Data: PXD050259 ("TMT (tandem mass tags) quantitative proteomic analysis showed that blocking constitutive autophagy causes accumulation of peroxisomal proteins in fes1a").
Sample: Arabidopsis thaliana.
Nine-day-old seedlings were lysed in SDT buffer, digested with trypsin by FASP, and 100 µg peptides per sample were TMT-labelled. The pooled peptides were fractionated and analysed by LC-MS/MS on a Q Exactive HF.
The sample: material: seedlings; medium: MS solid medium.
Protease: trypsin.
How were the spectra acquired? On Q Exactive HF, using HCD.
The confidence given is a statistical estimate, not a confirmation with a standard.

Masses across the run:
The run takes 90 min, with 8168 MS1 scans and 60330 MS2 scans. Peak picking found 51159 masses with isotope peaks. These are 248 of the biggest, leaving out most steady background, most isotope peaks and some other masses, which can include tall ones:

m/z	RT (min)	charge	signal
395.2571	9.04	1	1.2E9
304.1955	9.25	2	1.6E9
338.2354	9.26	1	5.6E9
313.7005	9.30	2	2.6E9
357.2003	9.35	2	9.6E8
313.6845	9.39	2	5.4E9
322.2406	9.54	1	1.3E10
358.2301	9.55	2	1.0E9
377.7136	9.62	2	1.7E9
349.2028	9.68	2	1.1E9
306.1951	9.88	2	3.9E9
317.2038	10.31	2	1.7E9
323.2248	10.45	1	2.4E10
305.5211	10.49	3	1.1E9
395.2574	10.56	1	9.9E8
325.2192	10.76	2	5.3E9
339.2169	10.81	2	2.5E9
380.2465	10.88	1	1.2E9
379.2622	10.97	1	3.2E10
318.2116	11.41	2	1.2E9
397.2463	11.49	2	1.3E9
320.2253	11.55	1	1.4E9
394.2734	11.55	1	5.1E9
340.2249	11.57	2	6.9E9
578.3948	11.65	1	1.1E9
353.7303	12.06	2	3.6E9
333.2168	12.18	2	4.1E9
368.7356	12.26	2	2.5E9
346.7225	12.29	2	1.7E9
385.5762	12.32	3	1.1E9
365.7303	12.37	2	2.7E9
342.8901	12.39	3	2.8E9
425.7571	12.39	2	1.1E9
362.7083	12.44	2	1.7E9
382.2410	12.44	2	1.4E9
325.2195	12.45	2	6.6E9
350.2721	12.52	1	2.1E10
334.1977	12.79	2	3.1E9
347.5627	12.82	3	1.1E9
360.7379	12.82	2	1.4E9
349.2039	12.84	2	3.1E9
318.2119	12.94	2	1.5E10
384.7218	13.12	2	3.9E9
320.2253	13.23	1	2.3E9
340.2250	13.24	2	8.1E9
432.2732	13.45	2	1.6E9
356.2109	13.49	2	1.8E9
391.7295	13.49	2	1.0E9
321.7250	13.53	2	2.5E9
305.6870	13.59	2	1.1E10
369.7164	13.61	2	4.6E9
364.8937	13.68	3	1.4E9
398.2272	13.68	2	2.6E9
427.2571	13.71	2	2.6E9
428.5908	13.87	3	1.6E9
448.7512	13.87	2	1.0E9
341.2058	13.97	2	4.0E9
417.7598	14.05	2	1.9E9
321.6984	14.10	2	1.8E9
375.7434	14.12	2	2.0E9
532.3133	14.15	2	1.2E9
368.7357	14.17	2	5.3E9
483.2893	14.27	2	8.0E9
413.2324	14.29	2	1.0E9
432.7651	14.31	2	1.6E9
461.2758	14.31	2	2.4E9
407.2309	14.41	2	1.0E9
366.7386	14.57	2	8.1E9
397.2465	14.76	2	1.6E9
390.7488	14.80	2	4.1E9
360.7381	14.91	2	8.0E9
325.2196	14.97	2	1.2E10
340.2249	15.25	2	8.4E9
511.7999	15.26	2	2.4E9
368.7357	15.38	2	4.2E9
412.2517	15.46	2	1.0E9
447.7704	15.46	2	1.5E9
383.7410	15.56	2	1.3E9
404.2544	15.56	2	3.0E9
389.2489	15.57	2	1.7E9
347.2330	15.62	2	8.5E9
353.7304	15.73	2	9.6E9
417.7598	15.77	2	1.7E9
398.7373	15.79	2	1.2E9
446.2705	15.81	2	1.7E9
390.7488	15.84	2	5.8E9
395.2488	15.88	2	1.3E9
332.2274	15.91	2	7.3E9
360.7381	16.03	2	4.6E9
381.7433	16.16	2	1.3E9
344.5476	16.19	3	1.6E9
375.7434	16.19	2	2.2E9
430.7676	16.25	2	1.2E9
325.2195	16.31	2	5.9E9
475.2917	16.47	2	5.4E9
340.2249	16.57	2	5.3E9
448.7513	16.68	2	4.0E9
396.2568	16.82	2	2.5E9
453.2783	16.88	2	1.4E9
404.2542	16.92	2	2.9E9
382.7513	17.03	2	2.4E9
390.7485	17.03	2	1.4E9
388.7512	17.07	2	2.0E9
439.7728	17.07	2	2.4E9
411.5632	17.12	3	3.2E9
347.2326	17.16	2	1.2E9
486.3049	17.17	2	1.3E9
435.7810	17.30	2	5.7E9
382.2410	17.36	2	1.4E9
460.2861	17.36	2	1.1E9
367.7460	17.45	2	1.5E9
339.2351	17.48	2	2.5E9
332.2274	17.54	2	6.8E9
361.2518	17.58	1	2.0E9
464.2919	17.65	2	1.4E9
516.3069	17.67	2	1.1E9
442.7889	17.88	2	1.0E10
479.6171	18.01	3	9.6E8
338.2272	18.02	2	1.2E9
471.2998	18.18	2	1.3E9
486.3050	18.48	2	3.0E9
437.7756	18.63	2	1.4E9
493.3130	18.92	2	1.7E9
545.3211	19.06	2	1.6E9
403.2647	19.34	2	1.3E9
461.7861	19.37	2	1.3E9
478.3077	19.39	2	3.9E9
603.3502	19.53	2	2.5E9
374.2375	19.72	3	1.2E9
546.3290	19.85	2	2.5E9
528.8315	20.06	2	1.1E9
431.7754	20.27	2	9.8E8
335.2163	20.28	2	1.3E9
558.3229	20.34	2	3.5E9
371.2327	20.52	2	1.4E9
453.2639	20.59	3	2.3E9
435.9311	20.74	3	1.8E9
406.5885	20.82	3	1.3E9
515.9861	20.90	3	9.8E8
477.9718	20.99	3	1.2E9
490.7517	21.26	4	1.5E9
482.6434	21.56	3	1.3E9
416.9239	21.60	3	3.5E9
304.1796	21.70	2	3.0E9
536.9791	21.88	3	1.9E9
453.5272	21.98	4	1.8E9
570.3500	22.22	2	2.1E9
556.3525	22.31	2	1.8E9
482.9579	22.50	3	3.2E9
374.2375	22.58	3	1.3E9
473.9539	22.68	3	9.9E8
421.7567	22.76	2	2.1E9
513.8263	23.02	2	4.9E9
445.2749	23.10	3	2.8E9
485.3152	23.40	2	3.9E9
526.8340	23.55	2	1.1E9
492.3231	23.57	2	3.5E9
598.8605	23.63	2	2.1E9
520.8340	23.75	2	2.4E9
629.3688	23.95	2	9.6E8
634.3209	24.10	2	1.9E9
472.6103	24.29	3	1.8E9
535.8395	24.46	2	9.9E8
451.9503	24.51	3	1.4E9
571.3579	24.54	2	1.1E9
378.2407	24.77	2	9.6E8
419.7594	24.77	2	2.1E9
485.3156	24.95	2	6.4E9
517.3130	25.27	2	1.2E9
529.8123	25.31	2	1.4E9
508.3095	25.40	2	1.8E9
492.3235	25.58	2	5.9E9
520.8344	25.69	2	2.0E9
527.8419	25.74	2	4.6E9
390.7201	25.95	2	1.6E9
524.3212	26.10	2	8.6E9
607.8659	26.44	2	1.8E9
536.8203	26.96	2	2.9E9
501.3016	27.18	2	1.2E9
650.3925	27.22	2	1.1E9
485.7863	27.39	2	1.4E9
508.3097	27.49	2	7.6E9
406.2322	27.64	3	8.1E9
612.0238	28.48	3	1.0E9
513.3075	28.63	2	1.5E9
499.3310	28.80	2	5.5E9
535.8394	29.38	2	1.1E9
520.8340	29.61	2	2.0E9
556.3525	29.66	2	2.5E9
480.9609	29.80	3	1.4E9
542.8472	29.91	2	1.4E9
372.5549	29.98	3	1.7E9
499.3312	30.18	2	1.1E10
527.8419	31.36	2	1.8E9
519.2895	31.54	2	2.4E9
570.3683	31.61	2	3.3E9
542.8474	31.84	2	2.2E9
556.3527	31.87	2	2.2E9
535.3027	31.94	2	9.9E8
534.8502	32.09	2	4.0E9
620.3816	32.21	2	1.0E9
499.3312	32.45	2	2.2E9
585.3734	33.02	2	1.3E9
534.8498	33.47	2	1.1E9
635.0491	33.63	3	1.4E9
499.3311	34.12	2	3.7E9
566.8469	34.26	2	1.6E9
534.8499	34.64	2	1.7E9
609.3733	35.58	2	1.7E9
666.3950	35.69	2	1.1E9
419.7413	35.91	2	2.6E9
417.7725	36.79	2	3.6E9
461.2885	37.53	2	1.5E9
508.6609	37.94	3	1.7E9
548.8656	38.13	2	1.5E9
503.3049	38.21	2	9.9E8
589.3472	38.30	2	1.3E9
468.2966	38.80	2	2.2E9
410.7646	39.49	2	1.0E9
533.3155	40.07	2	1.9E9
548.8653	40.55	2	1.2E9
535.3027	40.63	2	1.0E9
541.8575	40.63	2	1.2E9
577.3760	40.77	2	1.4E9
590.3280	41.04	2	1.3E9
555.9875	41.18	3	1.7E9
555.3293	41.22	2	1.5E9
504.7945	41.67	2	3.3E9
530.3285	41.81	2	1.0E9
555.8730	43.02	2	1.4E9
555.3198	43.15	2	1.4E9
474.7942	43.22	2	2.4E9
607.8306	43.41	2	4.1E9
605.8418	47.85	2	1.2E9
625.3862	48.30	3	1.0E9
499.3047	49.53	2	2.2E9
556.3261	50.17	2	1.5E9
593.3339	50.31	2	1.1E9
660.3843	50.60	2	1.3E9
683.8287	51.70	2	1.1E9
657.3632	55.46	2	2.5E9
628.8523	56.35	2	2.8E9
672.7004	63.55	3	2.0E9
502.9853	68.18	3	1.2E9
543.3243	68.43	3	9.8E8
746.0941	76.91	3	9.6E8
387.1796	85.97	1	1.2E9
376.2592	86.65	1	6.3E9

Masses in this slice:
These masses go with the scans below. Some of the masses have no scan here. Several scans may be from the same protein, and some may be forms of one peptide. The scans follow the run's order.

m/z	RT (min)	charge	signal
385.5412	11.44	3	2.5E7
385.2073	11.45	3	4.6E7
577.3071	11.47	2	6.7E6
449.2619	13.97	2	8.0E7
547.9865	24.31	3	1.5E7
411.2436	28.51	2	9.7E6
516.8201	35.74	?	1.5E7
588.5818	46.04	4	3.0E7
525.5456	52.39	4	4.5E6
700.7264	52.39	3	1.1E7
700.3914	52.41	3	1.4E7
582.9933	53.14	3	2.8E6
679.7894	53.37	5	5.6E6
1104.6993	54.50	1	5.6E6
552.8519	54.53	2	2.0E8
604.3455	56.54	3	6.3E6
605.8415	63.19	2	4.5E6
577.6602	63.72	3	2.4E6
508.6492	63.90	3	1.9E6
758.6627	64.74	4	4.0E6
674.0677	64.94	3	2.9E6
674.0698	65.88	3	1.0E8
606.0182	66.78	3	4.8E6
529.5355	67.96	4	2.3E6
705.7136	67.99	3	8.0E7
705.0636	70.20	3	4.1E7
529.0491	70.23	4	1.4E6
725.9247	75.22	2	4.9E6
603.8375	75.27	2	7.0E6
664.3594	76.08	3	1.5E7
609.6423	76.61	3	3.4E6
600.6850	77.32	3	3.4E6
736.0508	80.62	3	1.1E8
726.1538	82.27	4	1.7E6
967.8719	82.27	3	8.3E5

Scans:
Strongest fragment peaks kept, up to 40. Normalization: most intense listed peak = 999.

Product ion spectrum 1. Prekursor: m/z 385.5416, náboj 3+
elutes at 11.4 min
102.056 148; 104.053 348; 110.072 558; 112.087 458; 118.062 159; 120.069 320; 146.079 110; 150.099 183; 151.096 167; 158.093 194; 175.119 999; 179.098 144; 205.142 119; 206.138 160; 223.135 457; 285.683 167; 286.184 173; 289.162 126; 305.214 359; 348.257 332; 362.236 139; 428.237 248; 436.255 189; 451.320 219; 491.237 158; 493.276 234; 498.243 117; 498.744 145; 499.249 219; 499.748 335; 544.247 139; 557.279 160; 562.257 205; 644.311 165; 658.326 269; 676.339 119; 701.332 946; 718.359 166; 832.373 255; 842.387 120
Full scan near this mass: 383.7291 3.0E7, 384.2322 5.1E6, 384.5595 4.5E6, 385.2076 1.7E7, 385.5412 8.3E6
Interpretation: (+304.21)-MGSENRR via the M+1 peak, probable
Marked peaks:
y1: 175.119
y3(2+): 223.135
y6: 718.359
b1: 436.255
b2: 493.276
y1-NH3: 158.093
y3-NH3: 428.237
y4-NH3: 557.279
y5-NH3: 644.311
y6-NH3: 701.332
immonium E: 102.056
immonium M: 104.053
immonium R-NH3: 112.087
tag ion: 305.214

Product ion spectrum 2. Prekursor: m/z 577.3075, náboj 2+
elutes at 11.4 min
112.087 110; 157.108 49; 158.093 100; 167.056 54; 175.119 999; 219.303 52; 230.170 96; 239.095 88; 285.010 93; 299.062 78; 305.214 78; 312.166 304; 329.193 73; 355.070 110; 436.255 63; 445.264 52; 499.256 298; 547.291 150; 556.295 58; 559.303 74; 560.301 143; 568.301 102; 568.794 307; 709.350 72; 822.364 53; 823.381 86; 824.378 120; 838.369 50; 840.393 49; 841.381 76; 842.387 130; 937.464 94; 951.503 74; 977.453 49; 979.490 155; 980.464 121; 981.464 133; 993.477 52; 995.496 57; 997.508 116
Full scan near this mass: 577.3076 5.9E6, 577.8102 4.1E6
Interpretation: (+304.21)-MGSENRR, probable
Marked peaks:
y1: 175.119
y3: 445.264
b1: 436.255
b4: 709.350
b5: 823.381
b6: 979.490
y1-H2O: 157.108
y1-NH3: 158.093
y4-H2O: 556.295
a6: 951.503
prec-H2O(2+): 568.301
prec-NH3(2+): 568.794
immonium R-NH3: 112.087
tag ion: 305.214

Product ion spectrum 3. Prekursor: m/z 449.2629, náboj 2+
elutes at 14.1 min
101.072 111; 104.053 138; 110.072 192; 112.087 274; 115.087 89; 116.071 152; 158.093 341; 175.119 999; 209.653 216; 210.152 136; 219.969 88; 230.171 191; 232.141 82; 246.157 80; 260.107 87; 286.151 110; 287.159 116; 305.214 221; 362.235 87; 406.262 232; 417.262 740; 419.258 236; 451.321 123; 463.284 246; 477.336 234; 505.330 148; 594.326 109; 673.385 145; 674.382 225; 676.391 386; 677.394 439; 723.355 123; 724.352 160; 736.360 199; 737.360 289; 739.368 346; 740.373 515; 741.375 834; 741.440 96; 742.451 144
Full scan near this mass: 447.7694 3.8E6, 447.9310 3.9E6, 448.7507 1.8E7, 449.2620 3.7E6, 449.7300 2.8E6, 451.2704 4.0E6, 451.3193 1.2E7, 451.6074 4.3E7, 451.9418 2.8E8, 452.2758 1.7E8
Interpretation: not identified

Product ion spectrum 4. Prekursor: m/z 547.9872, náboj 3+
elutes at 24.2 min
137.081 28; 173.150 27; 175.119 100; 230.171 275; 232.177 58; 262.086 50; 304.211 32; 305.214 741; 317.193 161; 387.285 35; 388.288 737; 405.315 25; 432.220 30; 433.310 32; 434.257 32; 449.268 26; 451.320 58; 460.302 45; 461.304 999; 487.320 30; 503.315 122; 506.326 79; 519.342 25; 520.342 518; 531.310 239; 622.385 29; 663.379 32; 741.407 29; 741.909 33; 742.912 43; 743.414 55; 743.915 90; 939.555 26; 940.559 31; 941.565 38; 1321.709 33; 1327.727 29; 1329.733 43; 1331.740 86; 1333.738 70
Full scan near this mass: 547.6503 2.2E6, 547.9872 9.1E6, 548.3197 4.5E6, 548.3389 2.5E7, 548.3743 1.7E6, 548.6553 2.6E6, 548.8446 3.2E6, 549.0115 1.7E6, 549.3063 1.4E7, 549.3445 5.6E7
Interpretation: (+304.21)-GSISK(+304.21)EDAAR, probable
Marked peaks:
y1: 175.119
y3: 317.193
y4: 432.220
b2: 449.268
b7(2+): 663.379
tag ion: 305.214

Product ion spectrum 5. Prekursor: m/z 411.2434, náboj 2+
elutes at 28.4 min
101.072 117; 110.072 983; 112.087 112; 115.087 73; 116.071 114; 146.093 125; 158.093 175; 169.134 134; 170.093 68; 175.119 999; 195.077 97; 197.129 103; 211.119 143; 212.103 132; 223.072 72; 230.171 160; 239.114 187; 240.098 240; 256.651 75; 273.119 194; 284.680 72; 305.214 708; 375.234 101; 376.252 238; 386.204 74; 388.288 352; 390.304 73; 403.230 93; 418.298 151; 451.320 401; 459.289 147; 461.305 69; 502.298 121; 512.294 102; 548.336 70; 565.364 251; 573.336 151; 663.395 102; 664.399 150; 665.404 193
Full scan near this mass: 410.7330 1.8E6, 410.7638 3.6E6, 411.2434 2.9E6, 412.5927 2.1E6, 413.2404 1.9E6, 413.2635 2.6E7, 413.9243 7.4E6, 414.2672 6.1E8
Interpretation: no peptide assigned

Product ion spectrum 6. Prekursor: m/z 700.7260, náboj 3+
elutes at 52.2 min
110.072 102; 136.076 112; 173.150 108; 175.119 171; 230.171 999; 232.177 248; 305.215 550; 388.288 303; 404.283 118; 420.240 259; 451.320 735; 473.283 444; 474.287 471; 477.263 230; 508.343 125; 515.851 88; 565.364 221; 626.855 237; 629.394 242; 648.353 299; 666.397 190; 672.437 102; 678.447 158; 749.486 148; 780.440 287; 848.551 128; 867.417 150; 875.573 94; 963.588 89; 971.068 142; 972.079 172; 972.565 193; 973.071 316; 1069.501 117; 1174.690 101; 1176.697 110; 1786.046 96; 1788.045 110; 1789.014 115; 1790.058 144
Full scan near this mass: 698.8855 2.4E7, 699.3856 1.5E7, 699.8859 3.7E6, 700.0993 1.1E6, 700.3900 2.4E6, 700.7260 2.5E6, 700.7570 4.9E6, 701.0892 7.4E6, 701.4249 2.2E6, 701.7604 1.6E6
Interpretation: (+304.21)-GDQFDSDFK(+304.21)K(+304.21) via the M+1 peak, likely
Marked peaks:
y1: 451.320
y3(2+): 515.851
b2: 477.263
b5: 867.417
tag ion: 305.215

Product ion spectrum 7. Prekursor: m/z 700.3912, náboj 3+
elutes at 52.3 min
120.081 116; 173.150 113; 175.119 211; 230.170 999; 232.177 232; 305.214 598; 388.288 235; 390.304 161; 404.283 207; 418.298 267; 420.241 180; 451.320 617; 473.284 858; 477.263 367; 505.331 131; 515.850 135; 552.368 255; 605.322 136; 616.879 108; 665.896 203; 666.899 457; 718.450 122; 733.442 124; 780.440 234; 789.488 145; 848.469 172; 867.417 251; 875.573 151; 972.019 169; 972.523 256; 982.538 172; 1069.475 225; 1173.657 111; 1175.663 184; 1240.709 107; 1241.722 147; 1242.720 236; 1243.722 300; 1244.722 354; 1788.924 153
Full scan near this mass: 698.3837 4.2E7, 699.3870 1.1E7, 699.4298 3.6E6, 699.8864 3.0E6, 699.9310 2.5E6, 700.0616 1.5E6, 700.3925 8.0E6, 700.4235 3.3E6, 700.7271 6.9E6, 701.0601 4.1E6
Interpretation: (+304.21)-GDQFDSDFK(+304.21)K(+304.21), confident
Marked peaks:
y1: 451.320
y3(2+): 515.850
y5(2+): 616.879
b2: 477.263
b3: 605.322
b5: 867.417
b7: 1069.475
immonium F: 120.081
tag ion: 305.214

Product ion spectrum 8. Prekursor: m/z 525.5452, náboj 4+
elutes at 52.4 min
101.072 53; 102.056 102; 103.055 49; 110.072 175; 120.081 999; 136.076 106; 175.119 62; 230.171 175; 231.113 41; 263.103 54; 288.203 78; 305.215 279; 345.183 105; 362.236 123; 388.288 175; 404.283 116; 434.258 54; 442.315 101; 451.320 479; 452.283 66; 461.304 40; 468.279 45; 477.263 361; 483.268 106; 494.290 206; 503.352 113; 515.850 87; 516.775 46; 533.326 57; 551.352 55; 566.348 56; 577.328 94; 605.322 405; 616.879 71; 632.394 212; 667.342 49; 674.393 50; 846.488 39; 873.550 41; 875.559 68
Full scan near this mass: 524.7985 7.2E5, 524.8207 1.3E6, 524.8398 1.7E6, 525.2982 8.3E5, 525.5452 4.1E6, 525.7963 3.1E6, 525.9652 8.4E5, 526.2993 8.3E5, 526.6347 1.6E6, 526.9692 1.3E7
Same neutral mass as scan 7, in a different charge state and at about the same time. The peaks in common include scan 7's b2, b3, y1, y3(2+) and y5(2+).
Interpretation: (+304.21)-GDQFDSDFK(+304.21)K(+304.21), confident
Marked peaks:
y1: 451.320
y2(2+): 442.315
y3(2+): 515.850
y5(2+): 616.879
y6(2+): 674.393
b1: 362.236
b2: 477.263
b3: 605.322
a3: 577.328
int FD: 263.103
immonium Q: 101.072
immonium F: 120.081
tag ion: 305.215

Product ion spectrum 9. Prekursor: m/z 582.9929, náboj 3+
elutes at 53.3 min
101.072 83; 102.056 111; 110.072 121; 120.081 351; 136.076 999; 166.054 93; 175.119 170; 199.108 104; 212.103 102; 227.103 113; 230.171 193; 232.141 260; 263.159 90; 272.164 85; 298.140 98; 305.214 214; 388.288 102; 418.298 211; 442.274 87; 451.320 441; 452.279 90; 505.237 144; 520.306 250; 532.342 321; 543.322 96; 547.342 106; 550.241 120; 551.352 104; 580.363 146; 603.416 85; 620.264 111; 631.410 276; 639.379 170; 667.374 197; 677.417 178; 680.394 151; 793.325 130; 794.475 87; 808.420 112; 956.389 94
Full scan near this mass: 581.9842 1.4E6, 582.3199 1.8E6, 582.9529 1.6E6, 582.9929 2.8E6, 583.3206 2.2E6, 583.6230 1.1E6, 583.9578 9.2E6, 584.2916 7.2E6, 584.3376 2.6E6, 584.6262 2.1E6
Interpretation: (+304.21)-LEM(+15.99)NYVPEK(+304.21), confident
Marked peaks:
y1: 451.320
y2: 580.363
y3: 677.417
b1: 418.298
b2: 547.342
b4: 808.420
immonium E: 102.056
immonium Y: 136.076
tag ion: 305.214

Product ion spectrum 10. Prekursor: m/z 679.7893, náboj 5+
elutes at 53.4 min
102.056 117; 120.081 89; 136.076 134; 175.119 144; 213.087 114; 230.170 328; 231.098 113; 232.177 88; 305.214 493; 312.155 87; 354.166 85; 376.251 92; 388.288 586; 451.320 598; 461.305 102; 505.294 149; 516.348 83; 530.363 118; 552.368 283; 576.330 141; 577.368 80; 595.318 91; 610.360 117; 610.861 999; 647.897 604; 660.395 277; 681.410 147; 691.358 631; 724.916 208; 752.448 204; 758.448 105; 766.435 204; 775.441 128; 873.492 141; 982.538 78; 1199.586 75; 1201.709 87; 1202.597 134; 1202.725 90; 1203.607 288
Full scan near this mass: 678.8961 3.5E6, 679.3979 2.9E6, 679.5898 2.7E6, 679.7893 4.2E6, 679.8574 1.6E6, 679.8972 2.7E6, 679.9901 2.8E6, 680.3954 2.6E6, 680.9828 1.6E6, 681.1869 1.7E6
Interpretation: (+304.21)-AEADPK(+304.21)VETVTETK(+304.21)TEAETK(+304.21) via the M+1 peak, confident
Marked peaks:
y1: 451.320
y2: 552.368
y3: 681.410
y4: 752.448
y6: 982.538
y8(2+): 758.448
y10(2+): 873.492
b1: 376.251
b2: 505.294
b3: 576.330
b4: 691.358
b6(2+): 610.861
b7(2+): 660.395
b8(2+): 724.916
b9(2+): 775.441
b9-H2O(2+): 766.435
int DP: 213.087
int ET: 231.098
int PK(+304.21): 530.363
immonium E: 102.056
tag ion: 305.214

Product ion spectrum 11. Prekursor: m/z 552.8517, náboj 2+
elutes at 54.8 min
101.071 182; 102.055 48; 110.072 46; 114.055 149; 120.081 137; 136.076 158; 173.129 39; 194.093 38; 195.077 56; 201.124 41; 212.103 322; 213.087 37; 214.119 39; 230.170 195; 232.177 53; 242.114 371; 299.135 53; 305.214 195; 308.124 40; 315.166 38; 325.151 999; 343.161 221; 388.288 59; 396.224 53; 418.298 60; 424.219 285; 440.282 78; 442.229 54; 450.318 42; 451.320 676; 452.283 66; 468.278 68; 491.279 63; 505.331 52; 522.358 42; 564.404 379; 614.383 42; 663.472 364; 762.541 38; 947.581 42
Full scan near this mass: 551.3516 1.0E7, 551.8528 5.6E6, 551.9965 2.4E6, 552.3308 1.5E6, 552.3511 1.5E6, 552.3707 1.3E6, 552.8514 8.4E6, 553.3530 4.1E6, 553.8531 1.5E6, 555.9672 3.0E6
Interpretation: (+42.01)-AQTVVLK(+304.21), confident
Marked peaks:
y1: 451.320
y2: 564.404
y3: 663.472
y4: 762.541
b1: 114.055
b2: 242.114
b3: 343.161
b4: 442.229
b3-H2O: 325.151
b4-H2O: 424.219
a2: 214.119
a3: 315.166
int TV-CO: 173.129
int TV: 201.124
immonium Q: 101.071
tag ion: 305.214

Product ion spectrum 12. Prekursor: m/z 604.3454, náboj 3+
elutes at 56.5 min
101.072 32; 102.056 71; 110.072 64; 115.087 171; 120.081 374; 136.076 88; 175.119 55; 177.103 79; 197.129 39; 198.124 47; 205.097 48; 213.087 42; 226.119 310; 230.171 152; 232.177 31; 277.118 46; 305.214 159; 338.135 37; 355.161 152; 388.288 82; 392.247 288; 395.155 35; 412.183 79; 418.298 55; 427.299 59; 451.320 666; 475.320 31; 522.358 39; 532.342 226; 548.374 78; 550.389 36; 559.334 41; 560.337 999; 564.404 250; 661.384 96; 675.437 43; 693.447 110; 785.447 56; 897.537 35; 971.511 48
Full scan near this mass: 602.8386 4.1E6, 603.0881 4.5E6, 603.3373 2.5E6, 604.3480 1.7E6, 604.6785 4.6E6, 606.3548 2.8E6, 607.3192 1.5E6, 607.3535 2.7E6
Interpretation: (+304.21)-SPAPQEGFEIK(+304.21), confident
Marked peaks:
y1: 451.320
y2: 564.404
y3: 693.447
y5: 897.537
b1: 392.247
b3: 560.337
b5: 785.447
b7: 971.511
y3-H2O: 675.437
a3: 532.342
int GF-CO: 177.103
int PQ-CO: 198.124
int GF: 205.097
int PQ: 226.119
int FE: 277.118
int PQE: 355.161
int PQEG: 412.183
immonium Q: 101.072
immonium E: 102.056
immonium F: 120.081
tag ion: 305.214

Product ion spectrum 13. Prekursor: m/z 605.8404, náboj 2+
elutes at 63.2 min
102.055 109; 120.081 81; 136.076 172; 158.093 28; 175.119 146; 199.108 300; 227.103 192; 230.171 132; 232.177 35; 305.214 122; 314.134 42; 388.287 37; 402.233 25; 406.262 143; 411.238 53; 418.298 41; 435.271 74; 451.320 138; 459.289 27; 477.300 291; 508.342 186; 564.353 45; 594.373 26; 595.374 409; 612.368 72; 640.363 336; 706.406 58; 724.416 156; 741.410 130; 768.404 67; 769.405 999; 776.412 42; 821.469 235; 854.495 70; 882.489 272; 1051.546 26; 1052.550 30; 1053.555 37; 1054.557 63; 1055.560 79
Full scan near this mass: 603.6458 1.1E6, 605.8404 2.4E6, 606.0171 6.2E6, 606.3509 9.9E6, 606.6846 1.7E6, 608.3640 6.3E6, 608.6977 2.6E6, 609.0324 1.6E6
Interpretation: (+304.21)-LENDFLR, probable
Marked peaks:
y1: 175.119
y3: 435.271
b1: 418.298
b4: 776.412
y1-NH3: 158.093
immonium E: 102.055
immonium F: 120.081
tag ion: 305.214

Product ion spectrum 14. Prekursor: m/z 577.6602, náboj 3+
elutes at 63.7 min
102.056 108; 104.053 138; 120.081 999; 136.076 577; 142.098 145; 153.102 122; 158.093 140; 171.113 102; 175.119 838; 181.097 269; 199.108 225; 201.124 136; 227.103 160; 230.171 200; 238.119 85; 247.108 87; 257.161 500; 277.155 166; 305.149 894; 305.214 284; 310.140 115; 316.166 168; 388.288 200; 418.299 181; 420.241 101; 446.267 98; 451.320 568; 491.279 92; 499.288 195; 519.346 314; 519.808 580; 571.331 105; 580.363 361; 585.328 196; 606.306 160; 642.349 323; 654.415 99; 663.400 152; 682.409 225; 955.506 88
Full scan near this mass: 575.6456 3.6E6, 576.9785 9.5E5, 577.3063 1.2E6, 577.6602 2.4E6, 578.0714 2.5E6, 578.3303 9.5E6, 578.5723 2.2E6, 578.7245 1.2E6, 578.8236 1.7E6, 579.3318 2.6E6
Compared with scan 9, the neutral mass is about 16.00 Da lighter. The peaks in common include scan 9's b1, y1 and y2.
Interpretation: (+304.21)-LEMNYVPEK(+304.21), probable
Marked peaks:
y1: 451.320
y2: 580.363
b1: 418.299
b5: 955.506
a2: 519.346
immonium E: 102.056
immonium M: 104.053
immonium Y: 136.076
tag ion: 305.214

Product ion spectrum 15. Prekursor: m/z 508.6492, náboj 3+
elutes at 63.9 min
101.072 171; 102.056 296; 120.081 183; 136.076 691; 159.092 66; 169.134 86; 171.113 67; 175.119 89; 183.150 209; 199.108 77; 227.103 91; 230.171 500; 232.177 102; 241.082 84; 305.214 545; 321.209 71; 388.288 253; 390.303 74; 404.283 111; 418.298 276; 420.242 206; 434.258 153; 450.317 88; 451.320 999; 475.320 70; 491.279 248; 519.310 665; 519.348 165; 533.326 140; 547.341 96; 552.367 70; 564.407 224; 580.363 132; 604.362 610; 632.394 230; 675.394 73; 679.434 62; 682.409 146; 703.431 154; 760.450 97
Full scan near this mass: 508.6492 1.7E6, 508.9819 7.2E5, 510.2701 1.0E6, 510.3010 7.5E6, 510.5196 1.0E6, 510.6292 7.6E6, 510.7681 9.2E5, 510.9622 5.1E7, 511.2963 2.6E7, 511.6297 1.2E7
Interpretation: (+304.21)-VDIQEALK(+304.21), confident
Marked peaks:
y1: 451.320
y2: 564.407
b1: 404.283
b2: 519.310
b3: 632.394
b4: 760.450
immonium Q: 101.072
immonium E: 102.056
tag ion: 305.214

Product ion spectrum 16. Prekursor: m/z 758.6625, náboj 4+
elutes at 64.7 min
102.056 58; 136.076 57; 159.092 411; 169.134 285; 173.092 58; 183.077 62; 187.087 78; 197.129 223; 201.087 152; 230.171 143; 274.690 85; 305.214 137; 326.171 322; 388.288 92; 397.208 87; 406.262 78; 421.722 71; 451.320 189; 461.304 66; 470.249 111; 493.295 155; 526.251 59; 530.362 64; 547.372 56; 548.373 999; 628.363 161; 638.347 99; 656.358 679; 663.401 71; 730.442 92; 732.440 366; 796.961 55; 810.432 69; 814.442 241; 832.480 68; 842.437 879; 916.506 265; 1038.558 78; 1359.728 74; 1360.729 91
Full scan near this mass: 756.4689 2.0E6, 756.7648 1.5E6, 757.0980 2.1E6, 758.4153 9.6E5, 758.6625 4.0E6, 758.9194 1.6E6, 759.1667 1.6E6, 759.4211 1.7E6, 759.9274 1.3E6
Interpretation: (+304.21)-TSYWPVEAEAEPK(+304.21)AEADPK(+304.21) via the M+1 peak, confident
Marked peaks:
y1: 451.320
y2: 548.373
y2(2+): 274.690
y3: 663.401
y8(2+): 732.440
y9(2+): 796.961
y10(2+): 832.480
b1: 406.262
b2: 493.295
b3: 656.358
b4: 842.437
b6: 1038.558
y2-H2O: 530.362
y6-H2O: 916.506
b3-H2O: 638.347
a3: 628.363
a4: 814.442
int PV-CO: 169.134
int EA-CO: 173.092
int EA-H2O: 183.077
int PV: 197.129
int EA: 201.087
int PVE: 326.171
int PVEA: 397.208
int PVEAE: 526.251
int AEPK(+304.21): 730.442
immonium E: 102.056
immonium Y: 136.076
immonium W: 159.092
tag ion: 305.214

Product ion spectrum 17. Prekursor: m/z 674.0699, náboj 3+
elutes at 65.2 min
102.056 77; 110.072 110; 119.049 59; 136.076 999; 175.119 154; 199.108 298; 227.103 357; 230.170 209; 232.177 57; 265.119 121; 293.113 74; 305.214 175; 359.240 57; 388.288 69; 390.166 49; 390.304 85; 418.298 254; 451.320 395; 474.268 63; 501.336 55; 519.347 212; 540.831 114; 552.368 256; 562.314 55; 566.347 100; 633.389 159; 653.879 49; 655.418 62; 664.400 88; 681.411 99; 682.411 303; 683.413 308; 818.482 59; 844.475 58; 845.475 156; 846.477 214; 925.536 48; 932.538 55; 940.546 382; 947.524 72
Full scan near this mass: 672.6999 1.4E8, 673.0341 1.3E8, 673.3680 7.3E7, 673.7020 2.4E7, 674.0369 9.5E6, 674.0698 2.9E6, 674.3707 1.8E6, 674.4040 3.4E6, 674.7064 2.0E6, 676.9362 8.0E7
Interpretation: (+304.21)-K(+304.21)VEDPELLEAIR, probable
Marked peaks:
y1: 175.119
y3: 359.240
y8: 940.546
b4(2+): 540.831
b6(2+): 653.879
immonium E: 102.056
tag ion: 305.214
Apparently also in the isolation window: (+304.21)-LTYYTPEYETK(+304.21)/3 at m/z 672.70, with y1 451.320, b2 519.347, y2 552.368, y3 681.411, b3 682.411, y4 844.475, b4 845.475

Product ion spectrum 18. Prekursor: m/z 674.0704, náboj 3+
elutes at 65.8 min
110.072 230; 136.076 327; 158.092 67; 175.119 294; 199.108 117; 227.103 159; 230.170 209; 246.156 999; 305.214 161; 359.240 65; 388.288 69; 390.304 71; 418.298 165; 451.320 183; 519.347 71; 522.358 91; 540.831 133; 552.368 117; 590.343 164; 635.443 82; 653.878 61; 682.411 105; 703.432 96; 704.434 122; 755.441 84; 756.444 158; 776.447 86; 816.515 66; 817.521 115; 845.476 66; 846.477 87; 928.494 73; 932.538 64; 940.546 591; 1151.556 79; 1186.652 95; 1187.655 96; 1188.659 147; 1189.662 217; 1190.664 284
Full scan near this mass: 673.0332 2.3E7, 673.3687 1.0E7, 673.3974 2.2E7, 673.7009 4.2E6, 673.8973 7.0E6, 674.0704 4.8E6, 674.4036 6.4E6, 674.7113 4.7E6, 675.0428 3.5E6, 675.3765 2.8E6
Same precursor as scan 17. Recurring here: scan 17's b4(2+), b6(2+), y1, y3 and y8.
Interpretation: (+304.21)-K(+304.21)VEDPELLEAIR, probable
Marked peaks:
y1: 175.119
y3: 359.240
y8: 940.546
b4(2+): 540.831
b6(2+): 653.878
y1-NH3: 158.092
tag ion: 305.214
Apparently also in the isolation window: (+304.21)-LGDIIPADAR/2 at m/z 672.90, with y2 246.156, b3 590.343, b4 703.432, y7 755.441, b5 816.515

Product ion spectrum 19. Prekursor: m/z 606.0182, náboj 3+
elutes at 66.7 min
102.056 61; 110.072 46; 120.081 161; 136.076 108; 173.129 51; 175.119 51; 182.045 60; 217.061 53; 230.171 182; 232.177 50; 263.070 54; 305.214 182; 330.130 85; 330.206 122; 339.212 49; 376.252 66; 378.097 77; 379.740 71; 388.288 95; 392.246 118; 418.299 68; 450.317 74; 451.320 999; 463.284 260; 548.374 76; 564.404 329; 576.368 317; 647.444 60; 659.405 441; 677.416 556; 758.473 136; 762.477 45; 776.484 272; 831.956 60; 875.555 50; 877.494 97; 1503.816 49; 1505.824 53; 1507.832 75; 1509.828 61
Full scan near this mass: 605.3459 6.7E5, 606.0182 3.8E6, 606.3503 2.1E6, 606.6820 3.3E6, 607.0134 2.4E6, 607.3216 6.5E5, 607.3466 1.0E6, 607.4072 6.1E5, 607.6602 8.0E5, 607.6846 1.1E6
Interpretation: (+304.21)-SALTVVDDM(+15.99)IK(+304.21), confident
Marked peaks:
y1: 451.320
y2: 564.404
b1: 392.246
b2: 463.284
b3: 576.368
b4: 677.416
b5: 776.484
b6: 875.555
y3-CH4SO: 647.444
y5-CH4SO: 877.494
b4-H2O: 659.405
b5-H2O: 758.473
a3: 548.374
int DM(+15.99): 263.070
int VDD: 330.130
int DDM(+15.99): 378.097
tag ion: 305.214

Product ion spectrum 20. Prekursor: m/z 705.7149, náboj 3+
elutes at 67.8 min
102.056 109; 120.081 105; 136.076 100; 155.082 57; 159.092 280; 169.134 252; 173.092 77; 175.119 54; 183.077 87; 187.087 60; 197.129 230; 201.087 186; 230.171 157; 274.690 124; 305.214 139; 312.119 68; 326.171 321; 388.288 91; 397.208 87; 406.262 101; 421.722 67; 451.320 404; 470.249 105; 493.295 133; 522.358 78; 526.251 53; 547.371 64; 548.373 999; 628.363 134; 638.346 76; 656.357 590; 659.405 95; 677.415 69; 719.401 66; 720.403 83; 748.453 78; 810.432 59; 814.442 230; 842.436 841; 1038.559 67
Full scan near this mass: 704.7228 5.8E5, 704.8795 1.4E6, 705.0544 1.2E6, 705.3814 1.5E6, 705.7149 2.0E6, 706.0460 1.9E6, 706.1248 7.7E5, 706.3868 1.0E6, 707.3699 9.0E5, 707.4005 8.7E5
Interpretation: (+304.21)-TSYWPVEAEAEPK(+304.21), confident
Marked peaks:
y1: 451.320
y2: 548.373
y2(2+): 274.690
y3: 677.415
y4: 748.453
b1: 406.262
b2: 493.295
b3: 656.357
b4: 842.436
b6: 1038.559
y3-H2O: 659.405
b3-H2O: 638.346
a3: 628.363
a4: 814.442
int PV-CO: 169.134
int EA-CO: 173.092
int EA-H2O: 183.077
int PV: 197.129
int EA: 201.087
int PVE: 326.171
int PVEA: 397.208
int PVEAE: 526.251
immonium E: 102.056
immonium Y: 136.076
immonium W: 159.092
tag ion: 305.214

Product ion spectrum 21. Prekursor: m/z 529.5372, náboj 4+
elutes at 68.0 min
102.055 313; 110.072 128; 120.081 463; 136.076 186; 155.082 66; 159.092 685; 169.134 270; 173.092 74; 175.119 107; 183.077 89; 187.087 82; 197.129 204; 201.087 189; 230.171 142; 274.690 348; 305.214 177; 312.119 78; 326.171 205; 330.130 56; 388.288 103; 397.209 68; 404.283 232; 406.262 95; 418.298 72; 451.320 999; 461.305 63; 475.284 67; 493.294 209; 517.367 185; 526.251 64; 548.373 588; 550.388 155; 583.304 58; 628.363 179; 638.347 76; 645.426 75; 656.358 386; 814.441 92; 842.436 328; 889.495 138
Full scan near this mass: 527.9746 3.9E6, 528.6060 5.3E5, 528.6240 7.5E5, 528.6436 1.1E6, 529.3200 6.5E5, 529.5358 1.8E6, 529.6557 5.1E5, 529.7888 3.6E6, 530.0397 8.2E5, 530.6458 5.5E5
Same neutral mass as scan 20, in a different charge state and at about the same time. Shared peaks include scan 20's b1, b2, b3, b4, y1, y2 and y2(2+).
Interpretation: (+304.21)-TSYWPVEAEAEPK(+304.21), confident
Marked peaks:
y1: 451.320
y2: 548.373
y2(2+): 274.690
b1: 406.262
b2: 493.294
b3: 656.358
b4: 842.436
b2-H2O: 475.284
b3-H2O: 638.347
a3: 628.363
a4: 814.441
int PV-CO: 169.134
int EA-CO: 173.092
int EA-H2O: 183.077
int PV: 197.129
int EA: 201.087
int EAE-H2O: 312.119
int PVE: 326.171
int EAE: 330.130
int PVEA: 397.209
int PVEAE: 526.251
immonium E: 102.055
immonium Y: 136.076
immonium W: 159.092
tag ion: 305.214

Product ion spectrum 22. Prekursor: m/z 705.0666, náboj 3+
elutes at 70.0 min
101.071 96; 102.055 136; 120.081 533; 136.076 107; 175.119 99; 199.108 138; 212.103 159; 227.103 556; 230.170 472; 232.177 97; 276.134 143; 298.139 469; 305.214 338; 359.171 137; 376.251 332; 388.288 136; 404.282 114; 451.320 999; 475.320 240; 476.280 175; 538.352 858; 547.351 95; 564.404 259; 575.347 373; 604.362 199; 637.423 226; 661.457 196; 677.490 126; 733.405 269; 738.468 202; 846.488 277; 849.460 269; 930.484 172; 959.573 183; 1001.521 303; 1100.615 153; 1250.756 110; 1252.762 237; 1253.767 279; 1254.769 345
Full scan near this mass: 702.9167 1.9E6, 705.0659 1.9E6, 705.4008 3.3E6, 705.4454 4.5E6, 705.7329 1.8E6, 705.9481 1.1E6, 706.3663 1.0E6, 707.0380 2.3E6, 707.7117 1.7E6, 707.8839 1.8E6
Interpretation: (+304.21)-GNVEPEAVFQTVSK(+304.21), confident
Marked peaks:
y1: 451.320
y2: 538.352
y3: 637.423
y4: 738.468
b2: 476.280
b3: 575.347
b6: 930.484
b7: 1001.521
a3: 547.351
int PEA: 298.139
immonium Q: 101.071
immonium E: 102.055
immonium F: 120.081
tag ion: 305.214

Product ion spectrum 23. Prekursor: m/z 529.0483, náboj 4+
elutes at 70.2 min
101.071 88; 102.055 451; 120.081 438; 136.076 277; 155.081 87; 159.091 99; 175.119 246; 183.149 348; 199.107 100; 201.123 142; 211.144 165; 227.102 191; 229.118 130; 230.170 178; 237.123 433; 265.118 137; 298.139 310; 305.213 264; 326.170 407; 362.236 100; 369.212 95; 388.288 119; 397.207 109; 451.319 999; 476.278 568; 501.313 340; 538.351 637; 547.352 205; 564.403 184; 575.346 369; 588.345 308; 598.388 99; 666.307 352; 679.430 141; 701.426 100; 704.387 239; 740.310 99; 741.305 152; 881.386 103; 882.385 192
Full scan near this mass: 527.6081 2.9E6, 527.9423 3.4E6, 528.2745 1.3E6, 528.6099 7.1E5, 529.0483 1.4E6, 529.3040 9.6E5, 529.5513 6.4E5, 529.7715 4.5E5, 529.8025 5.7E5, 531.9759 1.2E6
Same neutral mass as scan 22, at another charge and at about the same time. Shared peaks include scan 22's b2, b3, y1 and y2.
Interpretation: (+304.21)-GNVEPEAVFQTVSK(+304.21), probable
Marked peaks:
y1: 451.319
y2: 538.351
b1: 362.236
b2: 476.278
b3: 575.346
b4: 704.387
a3: 547.352
int PEA: 298.139
int VEP: 326.170
int PEAV: 397.207
immonium Q: 101.071
immonium E: 102.055
immonium F: 120.081
tag ion: 305.213

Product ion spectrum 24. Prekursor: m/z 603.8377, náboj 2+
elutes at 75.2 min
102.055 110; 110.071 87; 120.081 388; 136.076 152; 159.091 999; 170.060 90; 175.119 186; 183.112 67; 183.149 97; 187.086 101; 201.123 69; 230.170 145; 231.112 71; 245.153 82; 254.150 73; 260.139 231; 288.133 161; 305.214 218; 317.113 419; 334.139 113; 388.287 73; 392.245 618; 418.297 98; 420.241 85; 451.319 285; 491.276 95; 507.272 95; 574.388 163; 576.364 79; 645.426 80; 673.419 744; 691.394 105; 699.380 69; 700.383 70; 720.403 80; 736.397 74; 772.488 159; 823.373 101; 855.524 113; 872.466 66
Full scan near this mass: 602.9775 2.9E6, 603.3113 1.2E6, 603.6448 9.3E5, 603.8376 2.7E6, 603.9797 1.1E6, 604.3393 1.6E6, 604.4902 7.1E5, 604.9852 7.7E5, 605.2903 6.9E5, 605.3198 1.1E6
Interpretation: (+304.21)-SPIAVTWE, likely
Marked peaks:
y2: 334.139
b1: 392.245
b4: 673.419
b5: 772.488
b6-H2O: 855.524
a3: 574.388
a4: 645.426
int VT-H2O: 183.112
int VT: 201.123
int TW-CO: 260.139
int TW: 288.133
immonium E: 102.055
immonium W: 159.091
tag ion: 305.214

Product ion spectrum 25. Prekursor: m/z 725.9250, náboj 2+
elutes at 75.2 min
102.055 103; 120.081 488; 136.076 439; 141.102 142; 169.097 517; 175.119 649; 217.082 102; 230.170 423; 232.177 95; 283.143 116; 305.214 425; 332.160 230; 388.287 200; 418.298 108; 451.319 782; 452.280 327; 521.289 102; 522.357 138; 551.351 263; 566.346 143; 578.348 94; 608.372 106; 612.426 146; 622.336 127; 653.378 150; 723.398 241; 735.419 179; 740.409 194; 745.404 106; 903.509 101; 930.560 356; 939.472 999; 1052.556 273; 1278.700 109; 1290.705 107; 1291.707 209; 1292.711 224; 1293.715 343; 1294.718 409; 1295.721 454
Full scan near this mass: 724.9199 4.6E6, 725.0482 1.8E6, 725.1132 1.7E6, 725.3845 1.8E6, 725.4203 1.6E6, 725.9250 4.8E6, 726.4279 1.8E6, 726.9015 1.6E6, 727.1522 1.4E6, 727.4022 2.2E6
Interpretation: (+304.21)-TDTLVSIIER, probable
Marked peaks:
y1: 175.119
y8: 930.560
b2: 521.289
b3: 622.336
b4: 735.419
b6-H2O: 903.509
immonium E: 102.055
tag ion: 305.214
Apparently also in the isolation window: (+304.21)-FVGDTDLVLTASSDK(+304.21)/3 at m/z 726.07, with y1 451.319, b2 551.351, y2 566.346, b3 608.372, y3 653.378, b4 723.398, y4 740.409, b6 939.472, b7 1052.556

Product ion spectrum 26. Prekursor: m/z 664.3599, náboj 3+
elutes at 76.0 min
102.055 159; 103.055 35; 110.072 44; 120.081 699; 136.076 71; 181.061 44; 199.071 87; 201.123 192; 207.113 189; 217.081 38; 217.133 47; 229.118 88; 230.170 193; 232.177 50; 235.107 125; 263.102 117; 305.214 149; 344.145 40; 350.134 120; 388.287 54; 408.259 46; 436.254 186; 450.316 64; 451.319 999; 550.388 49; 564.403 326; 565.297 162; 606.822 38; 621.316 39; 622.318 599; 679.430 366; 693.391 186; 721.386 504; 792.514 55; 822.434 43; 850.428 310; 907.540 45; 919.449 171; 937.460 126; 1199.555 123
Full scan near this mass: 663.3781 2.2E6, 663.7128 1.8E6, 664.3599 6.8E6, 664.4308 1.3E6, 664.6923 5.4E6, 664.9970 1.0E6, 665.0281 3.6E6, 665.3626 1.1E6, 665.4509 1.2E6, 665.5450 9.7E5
Interpretation: (+304.21)-MEGVESFDIDIK(+304.21), confident
Marked peaks:
y1: 451.319
y2: 564.403
y3: 679.430
y4: 792.514
y5: 907.540
b1: 436.254
b2: 565.297
b3: 622.318
b4: 721.386
b5: 850.428
b6: 937.460
b8: 1199.555
b6-H2O: 919.449
a1: 408.259
a4: 693.391
a5: 822.434
int ES-H2O: 199.071
int VE-CO: 201.123
int SF-CO: 207.113
int ES: 217.081
int VE: 229.118
int SF: 235.107
int FD: 263.102
int DID: 344.145
int SFD: 350.134
immonium E: 102.055
immonium F: 120.081
tag ion: 305.214

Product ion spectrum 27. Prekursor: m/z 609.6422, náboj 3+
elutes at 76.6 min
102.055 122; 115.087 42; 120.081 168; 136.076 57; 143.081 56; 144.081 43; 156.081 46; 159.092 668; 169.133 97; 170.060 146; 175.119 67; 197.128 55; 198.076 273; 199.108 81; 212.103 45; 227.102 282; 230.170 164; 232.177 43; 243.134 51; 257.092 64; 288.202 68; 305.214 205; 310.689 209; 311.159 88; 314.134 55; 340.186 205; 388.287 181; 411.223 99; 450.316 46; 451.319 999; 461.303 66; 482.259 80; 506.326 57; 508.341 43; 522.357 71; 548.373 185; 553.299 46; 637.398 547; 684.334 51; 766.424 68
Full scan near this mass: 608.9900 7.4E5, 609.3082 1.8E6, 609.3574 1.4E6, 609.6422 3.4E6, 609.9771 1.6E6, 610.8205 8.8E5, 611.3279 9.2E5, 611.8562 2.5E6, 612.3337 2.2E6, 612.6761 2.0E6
Interpretation: no peptide assigned

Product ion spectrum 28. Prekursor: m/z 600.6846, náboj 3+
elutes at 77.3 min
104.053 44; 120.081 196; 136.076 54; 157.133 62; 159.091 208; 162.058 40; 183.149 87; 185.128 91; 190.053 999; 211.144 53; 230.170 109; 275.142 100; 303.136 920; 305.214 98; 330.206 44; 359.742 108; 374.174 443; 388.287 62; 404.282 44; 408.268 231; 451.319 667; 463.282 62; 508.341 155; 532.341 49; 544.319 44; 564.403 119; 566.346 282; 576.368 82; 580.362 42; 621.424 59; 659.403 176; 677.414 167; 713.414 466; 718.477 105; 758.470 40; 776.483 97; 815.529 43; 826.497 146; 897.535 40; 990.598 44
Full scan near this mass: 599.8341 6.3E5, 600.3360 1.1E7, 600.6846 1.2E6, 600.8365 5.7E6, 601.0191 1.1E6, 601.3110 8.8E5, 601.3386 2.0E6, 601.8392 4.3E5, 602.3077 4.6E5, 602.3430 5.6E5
Against scan 19, this peptide measures about 16.00 Da lighter. The peaks in common include that scan's b2, b3, b4, b5, y1 and y2.
Interpretation: (+304.21)-SALTVVDDMIK(+304.21), confident
Marked peaks:
y1: 451.319
y2: 564.403
b2: 463.282
b3: 576.368
b4: 677.414
b5: 776.483
b4-H2O: 659.403
b5-H2O: 758.470
immonium M: 104.053
tag ion: 305.214

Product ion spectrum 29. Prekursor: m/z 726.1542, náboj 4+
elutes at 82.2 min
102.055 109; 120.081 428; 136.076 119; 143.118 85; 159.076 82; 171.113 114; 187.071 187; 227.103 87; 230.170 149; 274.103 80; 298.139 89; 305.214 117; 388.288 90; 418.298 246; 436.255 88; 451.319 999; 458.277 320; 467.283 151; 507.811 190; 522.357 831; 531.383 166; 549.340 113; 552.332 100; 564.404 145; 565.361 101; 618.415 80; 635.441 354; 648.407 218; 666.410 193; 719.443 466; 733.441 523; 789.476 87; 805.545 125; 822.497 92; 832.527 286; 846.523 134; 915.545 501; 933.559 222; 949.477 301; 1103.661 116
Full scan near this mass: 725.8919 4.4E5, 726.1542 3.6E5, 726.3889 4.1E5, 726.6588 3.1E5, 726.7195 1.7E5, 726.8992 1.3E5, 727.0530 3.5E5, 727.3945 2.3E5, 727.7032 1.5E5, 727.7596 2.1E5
Interpretation: (+304.21)-IISDISVAVESGEFDTEGLLAK(+304.21), confident
Marked peaks:
y1: 451.319
y2: 522.357
y3: 635.441
y5: 805.545
b1: 418.298
b2: 531.383
b3: 618.415
b4: 733.441
b5: 846.523
b6: 933.559
b8: 1103.661
b6-H2O: 915.545
int VA-CO: 143.118
int GE-CO: 159.076
int VA: 171.113
int GE: 187.071
int ESG: 274.103
immonium E: 102.055
immonium F: 120.081
tag ion: 305.214

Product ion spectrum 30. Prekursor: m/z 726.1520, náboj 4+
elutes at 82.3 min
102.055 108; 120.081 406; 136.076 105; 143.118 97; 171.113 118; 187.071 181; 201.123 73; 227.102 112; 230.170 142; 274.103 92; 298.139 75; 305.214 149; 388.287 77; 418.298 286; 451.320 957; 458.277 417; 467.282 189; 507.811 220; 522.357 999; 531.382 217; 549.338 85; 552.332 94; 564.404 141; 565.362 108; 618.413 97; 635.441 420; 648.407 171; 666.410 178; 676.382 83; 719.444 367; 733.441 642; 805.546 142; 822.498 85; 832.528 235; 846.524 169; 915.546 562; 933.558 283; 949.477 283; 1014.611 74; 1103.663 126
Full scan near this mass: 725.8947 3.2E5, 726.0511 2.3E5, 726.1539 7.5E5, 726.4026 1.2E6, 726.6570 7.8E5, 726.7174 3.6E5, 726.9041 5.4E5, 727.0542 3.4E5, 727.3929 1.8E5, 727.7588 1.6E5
Same precursor as scan 29 and at about the same time. Shared peaks include that scan's b4, b5, b6, b8, y1, y2, y3 and y5.
Interpretation: (+304.21)-IISDISVAVESGEFDTEGLLAK(+304.21), confident
Marked peaks:
y1: 451.320
y2: 522.357
y3: 635.441
y5: 805.546
b1: 418.298
b2: 531.382
b3: 618.413
b4: 733.441
b5: 846.524
b6: 933.558
b8: 1103.663
b6-H2O: 915.546
b7-H2O: 1014.611
int VA-CO: 143.118
int VA: 171.113
int GE: 187.071
int IS: 201.123
int ESG: 274.103
immonium E: 102.055
immonium F: 120.081
tag ion: 305.214
Apparently also in the isolation window: (+304.21)-IEESADFQMGVTNK(+304.21)/3 at m/z 726.39, with y2 565.362, y3 666.410, b3 676.382, y5 822.498, b6 949.477

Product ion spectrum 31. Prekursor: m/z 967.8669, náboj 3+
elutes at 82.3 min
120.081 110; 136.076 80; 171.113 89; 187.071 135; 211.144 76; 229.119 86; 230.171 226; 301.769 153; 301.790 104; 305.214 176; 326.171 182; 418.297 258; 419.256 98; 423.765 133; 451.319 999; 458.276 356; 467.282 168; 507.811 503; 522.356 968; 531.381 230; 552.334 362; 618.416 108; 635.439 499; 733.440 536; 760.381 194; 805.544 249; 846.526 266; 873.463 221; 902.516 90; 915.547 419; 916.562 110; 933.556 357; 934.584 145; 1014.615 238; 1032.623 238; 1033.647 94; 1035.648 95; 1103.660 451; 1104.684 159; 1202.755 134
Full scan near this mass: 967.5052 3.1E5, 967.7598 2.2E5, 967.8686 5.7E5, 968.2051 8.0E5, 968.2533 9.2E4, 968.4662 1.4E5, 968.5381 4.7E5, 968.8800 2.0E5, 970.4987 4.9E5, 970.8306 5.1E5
Same neutral mass as scan 30, in a different charge state and at about the same time. Recurring here: that scan's b4, b5, b6, b8, y1, y2, y3 and y5.
Interpretation: (+304.21)-IISDISVAVESGEFDTEGLLAK(+304.21), confident
Marked peaks:
y1: 451.319
y2: 522.356
y3: 635.439
y5: 805.544
y6: 934.584
b1: 418.297
b2: 531.381
b3: 618.416
b4: 733.440
b5: 846.526
b6: 933.556
b7: 1032.623
b8: 1103.660
b6-H2O: 915.547
b7-H2O: 1014.615
int VA: 171.113
int GE: 187.071
int DI: 229.119
immonium F: 120.081
tag ion: 305.214

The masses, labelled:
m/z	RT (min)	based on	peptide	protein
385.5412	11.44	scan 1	(+304.21)-MGSENRR via the M+1 peak	At1g26460
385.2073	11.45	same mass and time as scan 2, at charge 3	(+304.21)-MGSENRR	At1g26460
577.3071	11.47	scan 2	(+304.21)-MGSENRR	At1g26460
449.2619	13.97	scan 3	unknown	-
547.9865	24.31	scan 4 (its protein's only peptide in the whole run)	(+304.21)-GSISK(+304.21)EDAAR	NAD(P)-binding domain-containing protein (A0A5S9WTS3) (rests on one peptide)
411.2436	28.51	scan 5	unknown	-
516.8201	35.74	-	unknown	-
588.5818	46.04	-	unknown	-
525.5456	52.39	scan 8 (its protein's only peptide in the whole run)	(+304.21)-GDQFDSDFK(+304.21)K(+304.21)	GSTZ1 (rests on one peptide)
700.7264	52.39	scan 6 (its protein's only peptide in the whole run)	(+304.21)-GDQFDSDFK(+304.21)K(+304.21) via the M+1 peak (uncertain)	GSTZ1, if the peptide is right (rests on one peptide)
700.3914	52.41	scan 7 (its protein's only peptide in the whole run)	(+304.21)-GDQFDSDFK(+304.21)K(+304.21)	GSTZ1 (rests on one peptide)
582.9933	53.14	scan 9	(+304.21)-LEM(+15.99)NYVPEK(+304.21)	At5g14170
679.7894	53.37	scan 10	(+304.21)-AEADPK(+304.21)VETVTETK(+304.21)TEAETK(+304.21) via the M+1 peak	CCH
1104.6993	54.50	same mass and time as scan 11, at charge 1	(+42.01)-AQTVVLK(+304.21)	CCH
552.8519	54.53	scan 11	(+42.01)-AQTVVLK(+304.21)	CCH
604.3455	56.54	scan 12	(+304.21)-SPAPQEGFEIK(+304.21)	At5g14170
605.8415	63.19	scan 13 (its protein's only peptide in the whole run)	(+304.21)-LENDFLR	GRIP (rests on one peptide)
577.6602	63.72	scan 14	(+304.21)-LEMNYVPEK(+304.21)	At5g14170
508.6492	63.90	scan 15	(+304.21)-VDIQEALK(+304.21)	At5g14170
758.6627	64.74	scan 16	(+304.21)-TSYWPVEAEAEPK(+304.21)AEADPK(+304.21) via the M+1 peak	CCH
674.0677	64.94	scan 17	(+304.21)-K(+304.21)VEDPELLEAIR	ACR11
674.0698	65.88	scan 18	(+304.21)-K(+304.21)VEDPELLEAIR	ACR11
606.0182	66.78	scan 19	(+304.21)-SALTVVDDM(+15.99)IK(+304.21)	At1g26460
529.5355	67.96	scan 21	(+304.21)-TSYWPVEAEAEPK(+304.21)	CCH
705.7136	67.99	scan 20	(+304.21)-TSYWPVEAEAEPK(+304.21)	CCH
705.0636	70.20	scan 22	(+304.21)-GNVEPEAVFQTVSK(+304.21)	CCH
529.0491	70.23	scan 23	(+304.21)-GNVEPEAVFQTVSK(+304.21)	CCH
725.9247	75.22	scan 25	(+304.21)-TDTLVSIIER	At1g26460
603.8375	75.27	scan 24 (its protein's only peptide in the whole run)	(+304.21)-SPIAVTWE (uncertain)	SBTI1.1, if the peptide is right (rests on one peptide)
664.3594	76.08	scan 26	(+304.21)-MEGVESFDIDIK(+304.21)	CCH
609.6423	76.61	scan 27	unknown	-
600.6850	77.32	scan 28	(+304.21)-SALTVVDDMIK(+304.21)	At1g26460
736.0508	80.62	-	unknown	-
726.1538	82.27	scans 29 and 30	(+304.21)-IISDISVAVESGEFDTEGLLAK(+304.21)	ACR11
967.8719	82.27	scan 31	(+304.21)-IISDISVAVESGEFDTEGLLAK(+304.21)	ACR11

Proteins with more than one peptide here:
- Scans 1, 2, 19, 25 and 28: 3 peptides of Pentatricopeptide repeat-containing protein At1g26460, mitochondrial (At1g26460, Q9FZD1). These scans cover residues 279-288, 558-568 and 608-614 of its 630 residues.
- Scans 9, 12, 14 and 15: 3 peptides of SWI/SNF complex component SNF12 homolog (At5g14170, Q9FMT4). These scans cover residues 185-192, 287-297 and 310-318 of its 534 residues.
- Scans 10, 11, 16, 20, 21, 22, 23 and 26: 6 peptides of Copper transport protein CCH (CCH, O82089). These scans cover residues 2-8, 27-38, 46-59 and 64-96 of its 121 residues.
- Scans 17, 18, 29, 30 and 31: 2 peptides of ACT domain-containing protein ACR11 (ACR11, Q9FZ47). These scans cover residues 150-161 and 231-252 of its 290 residues.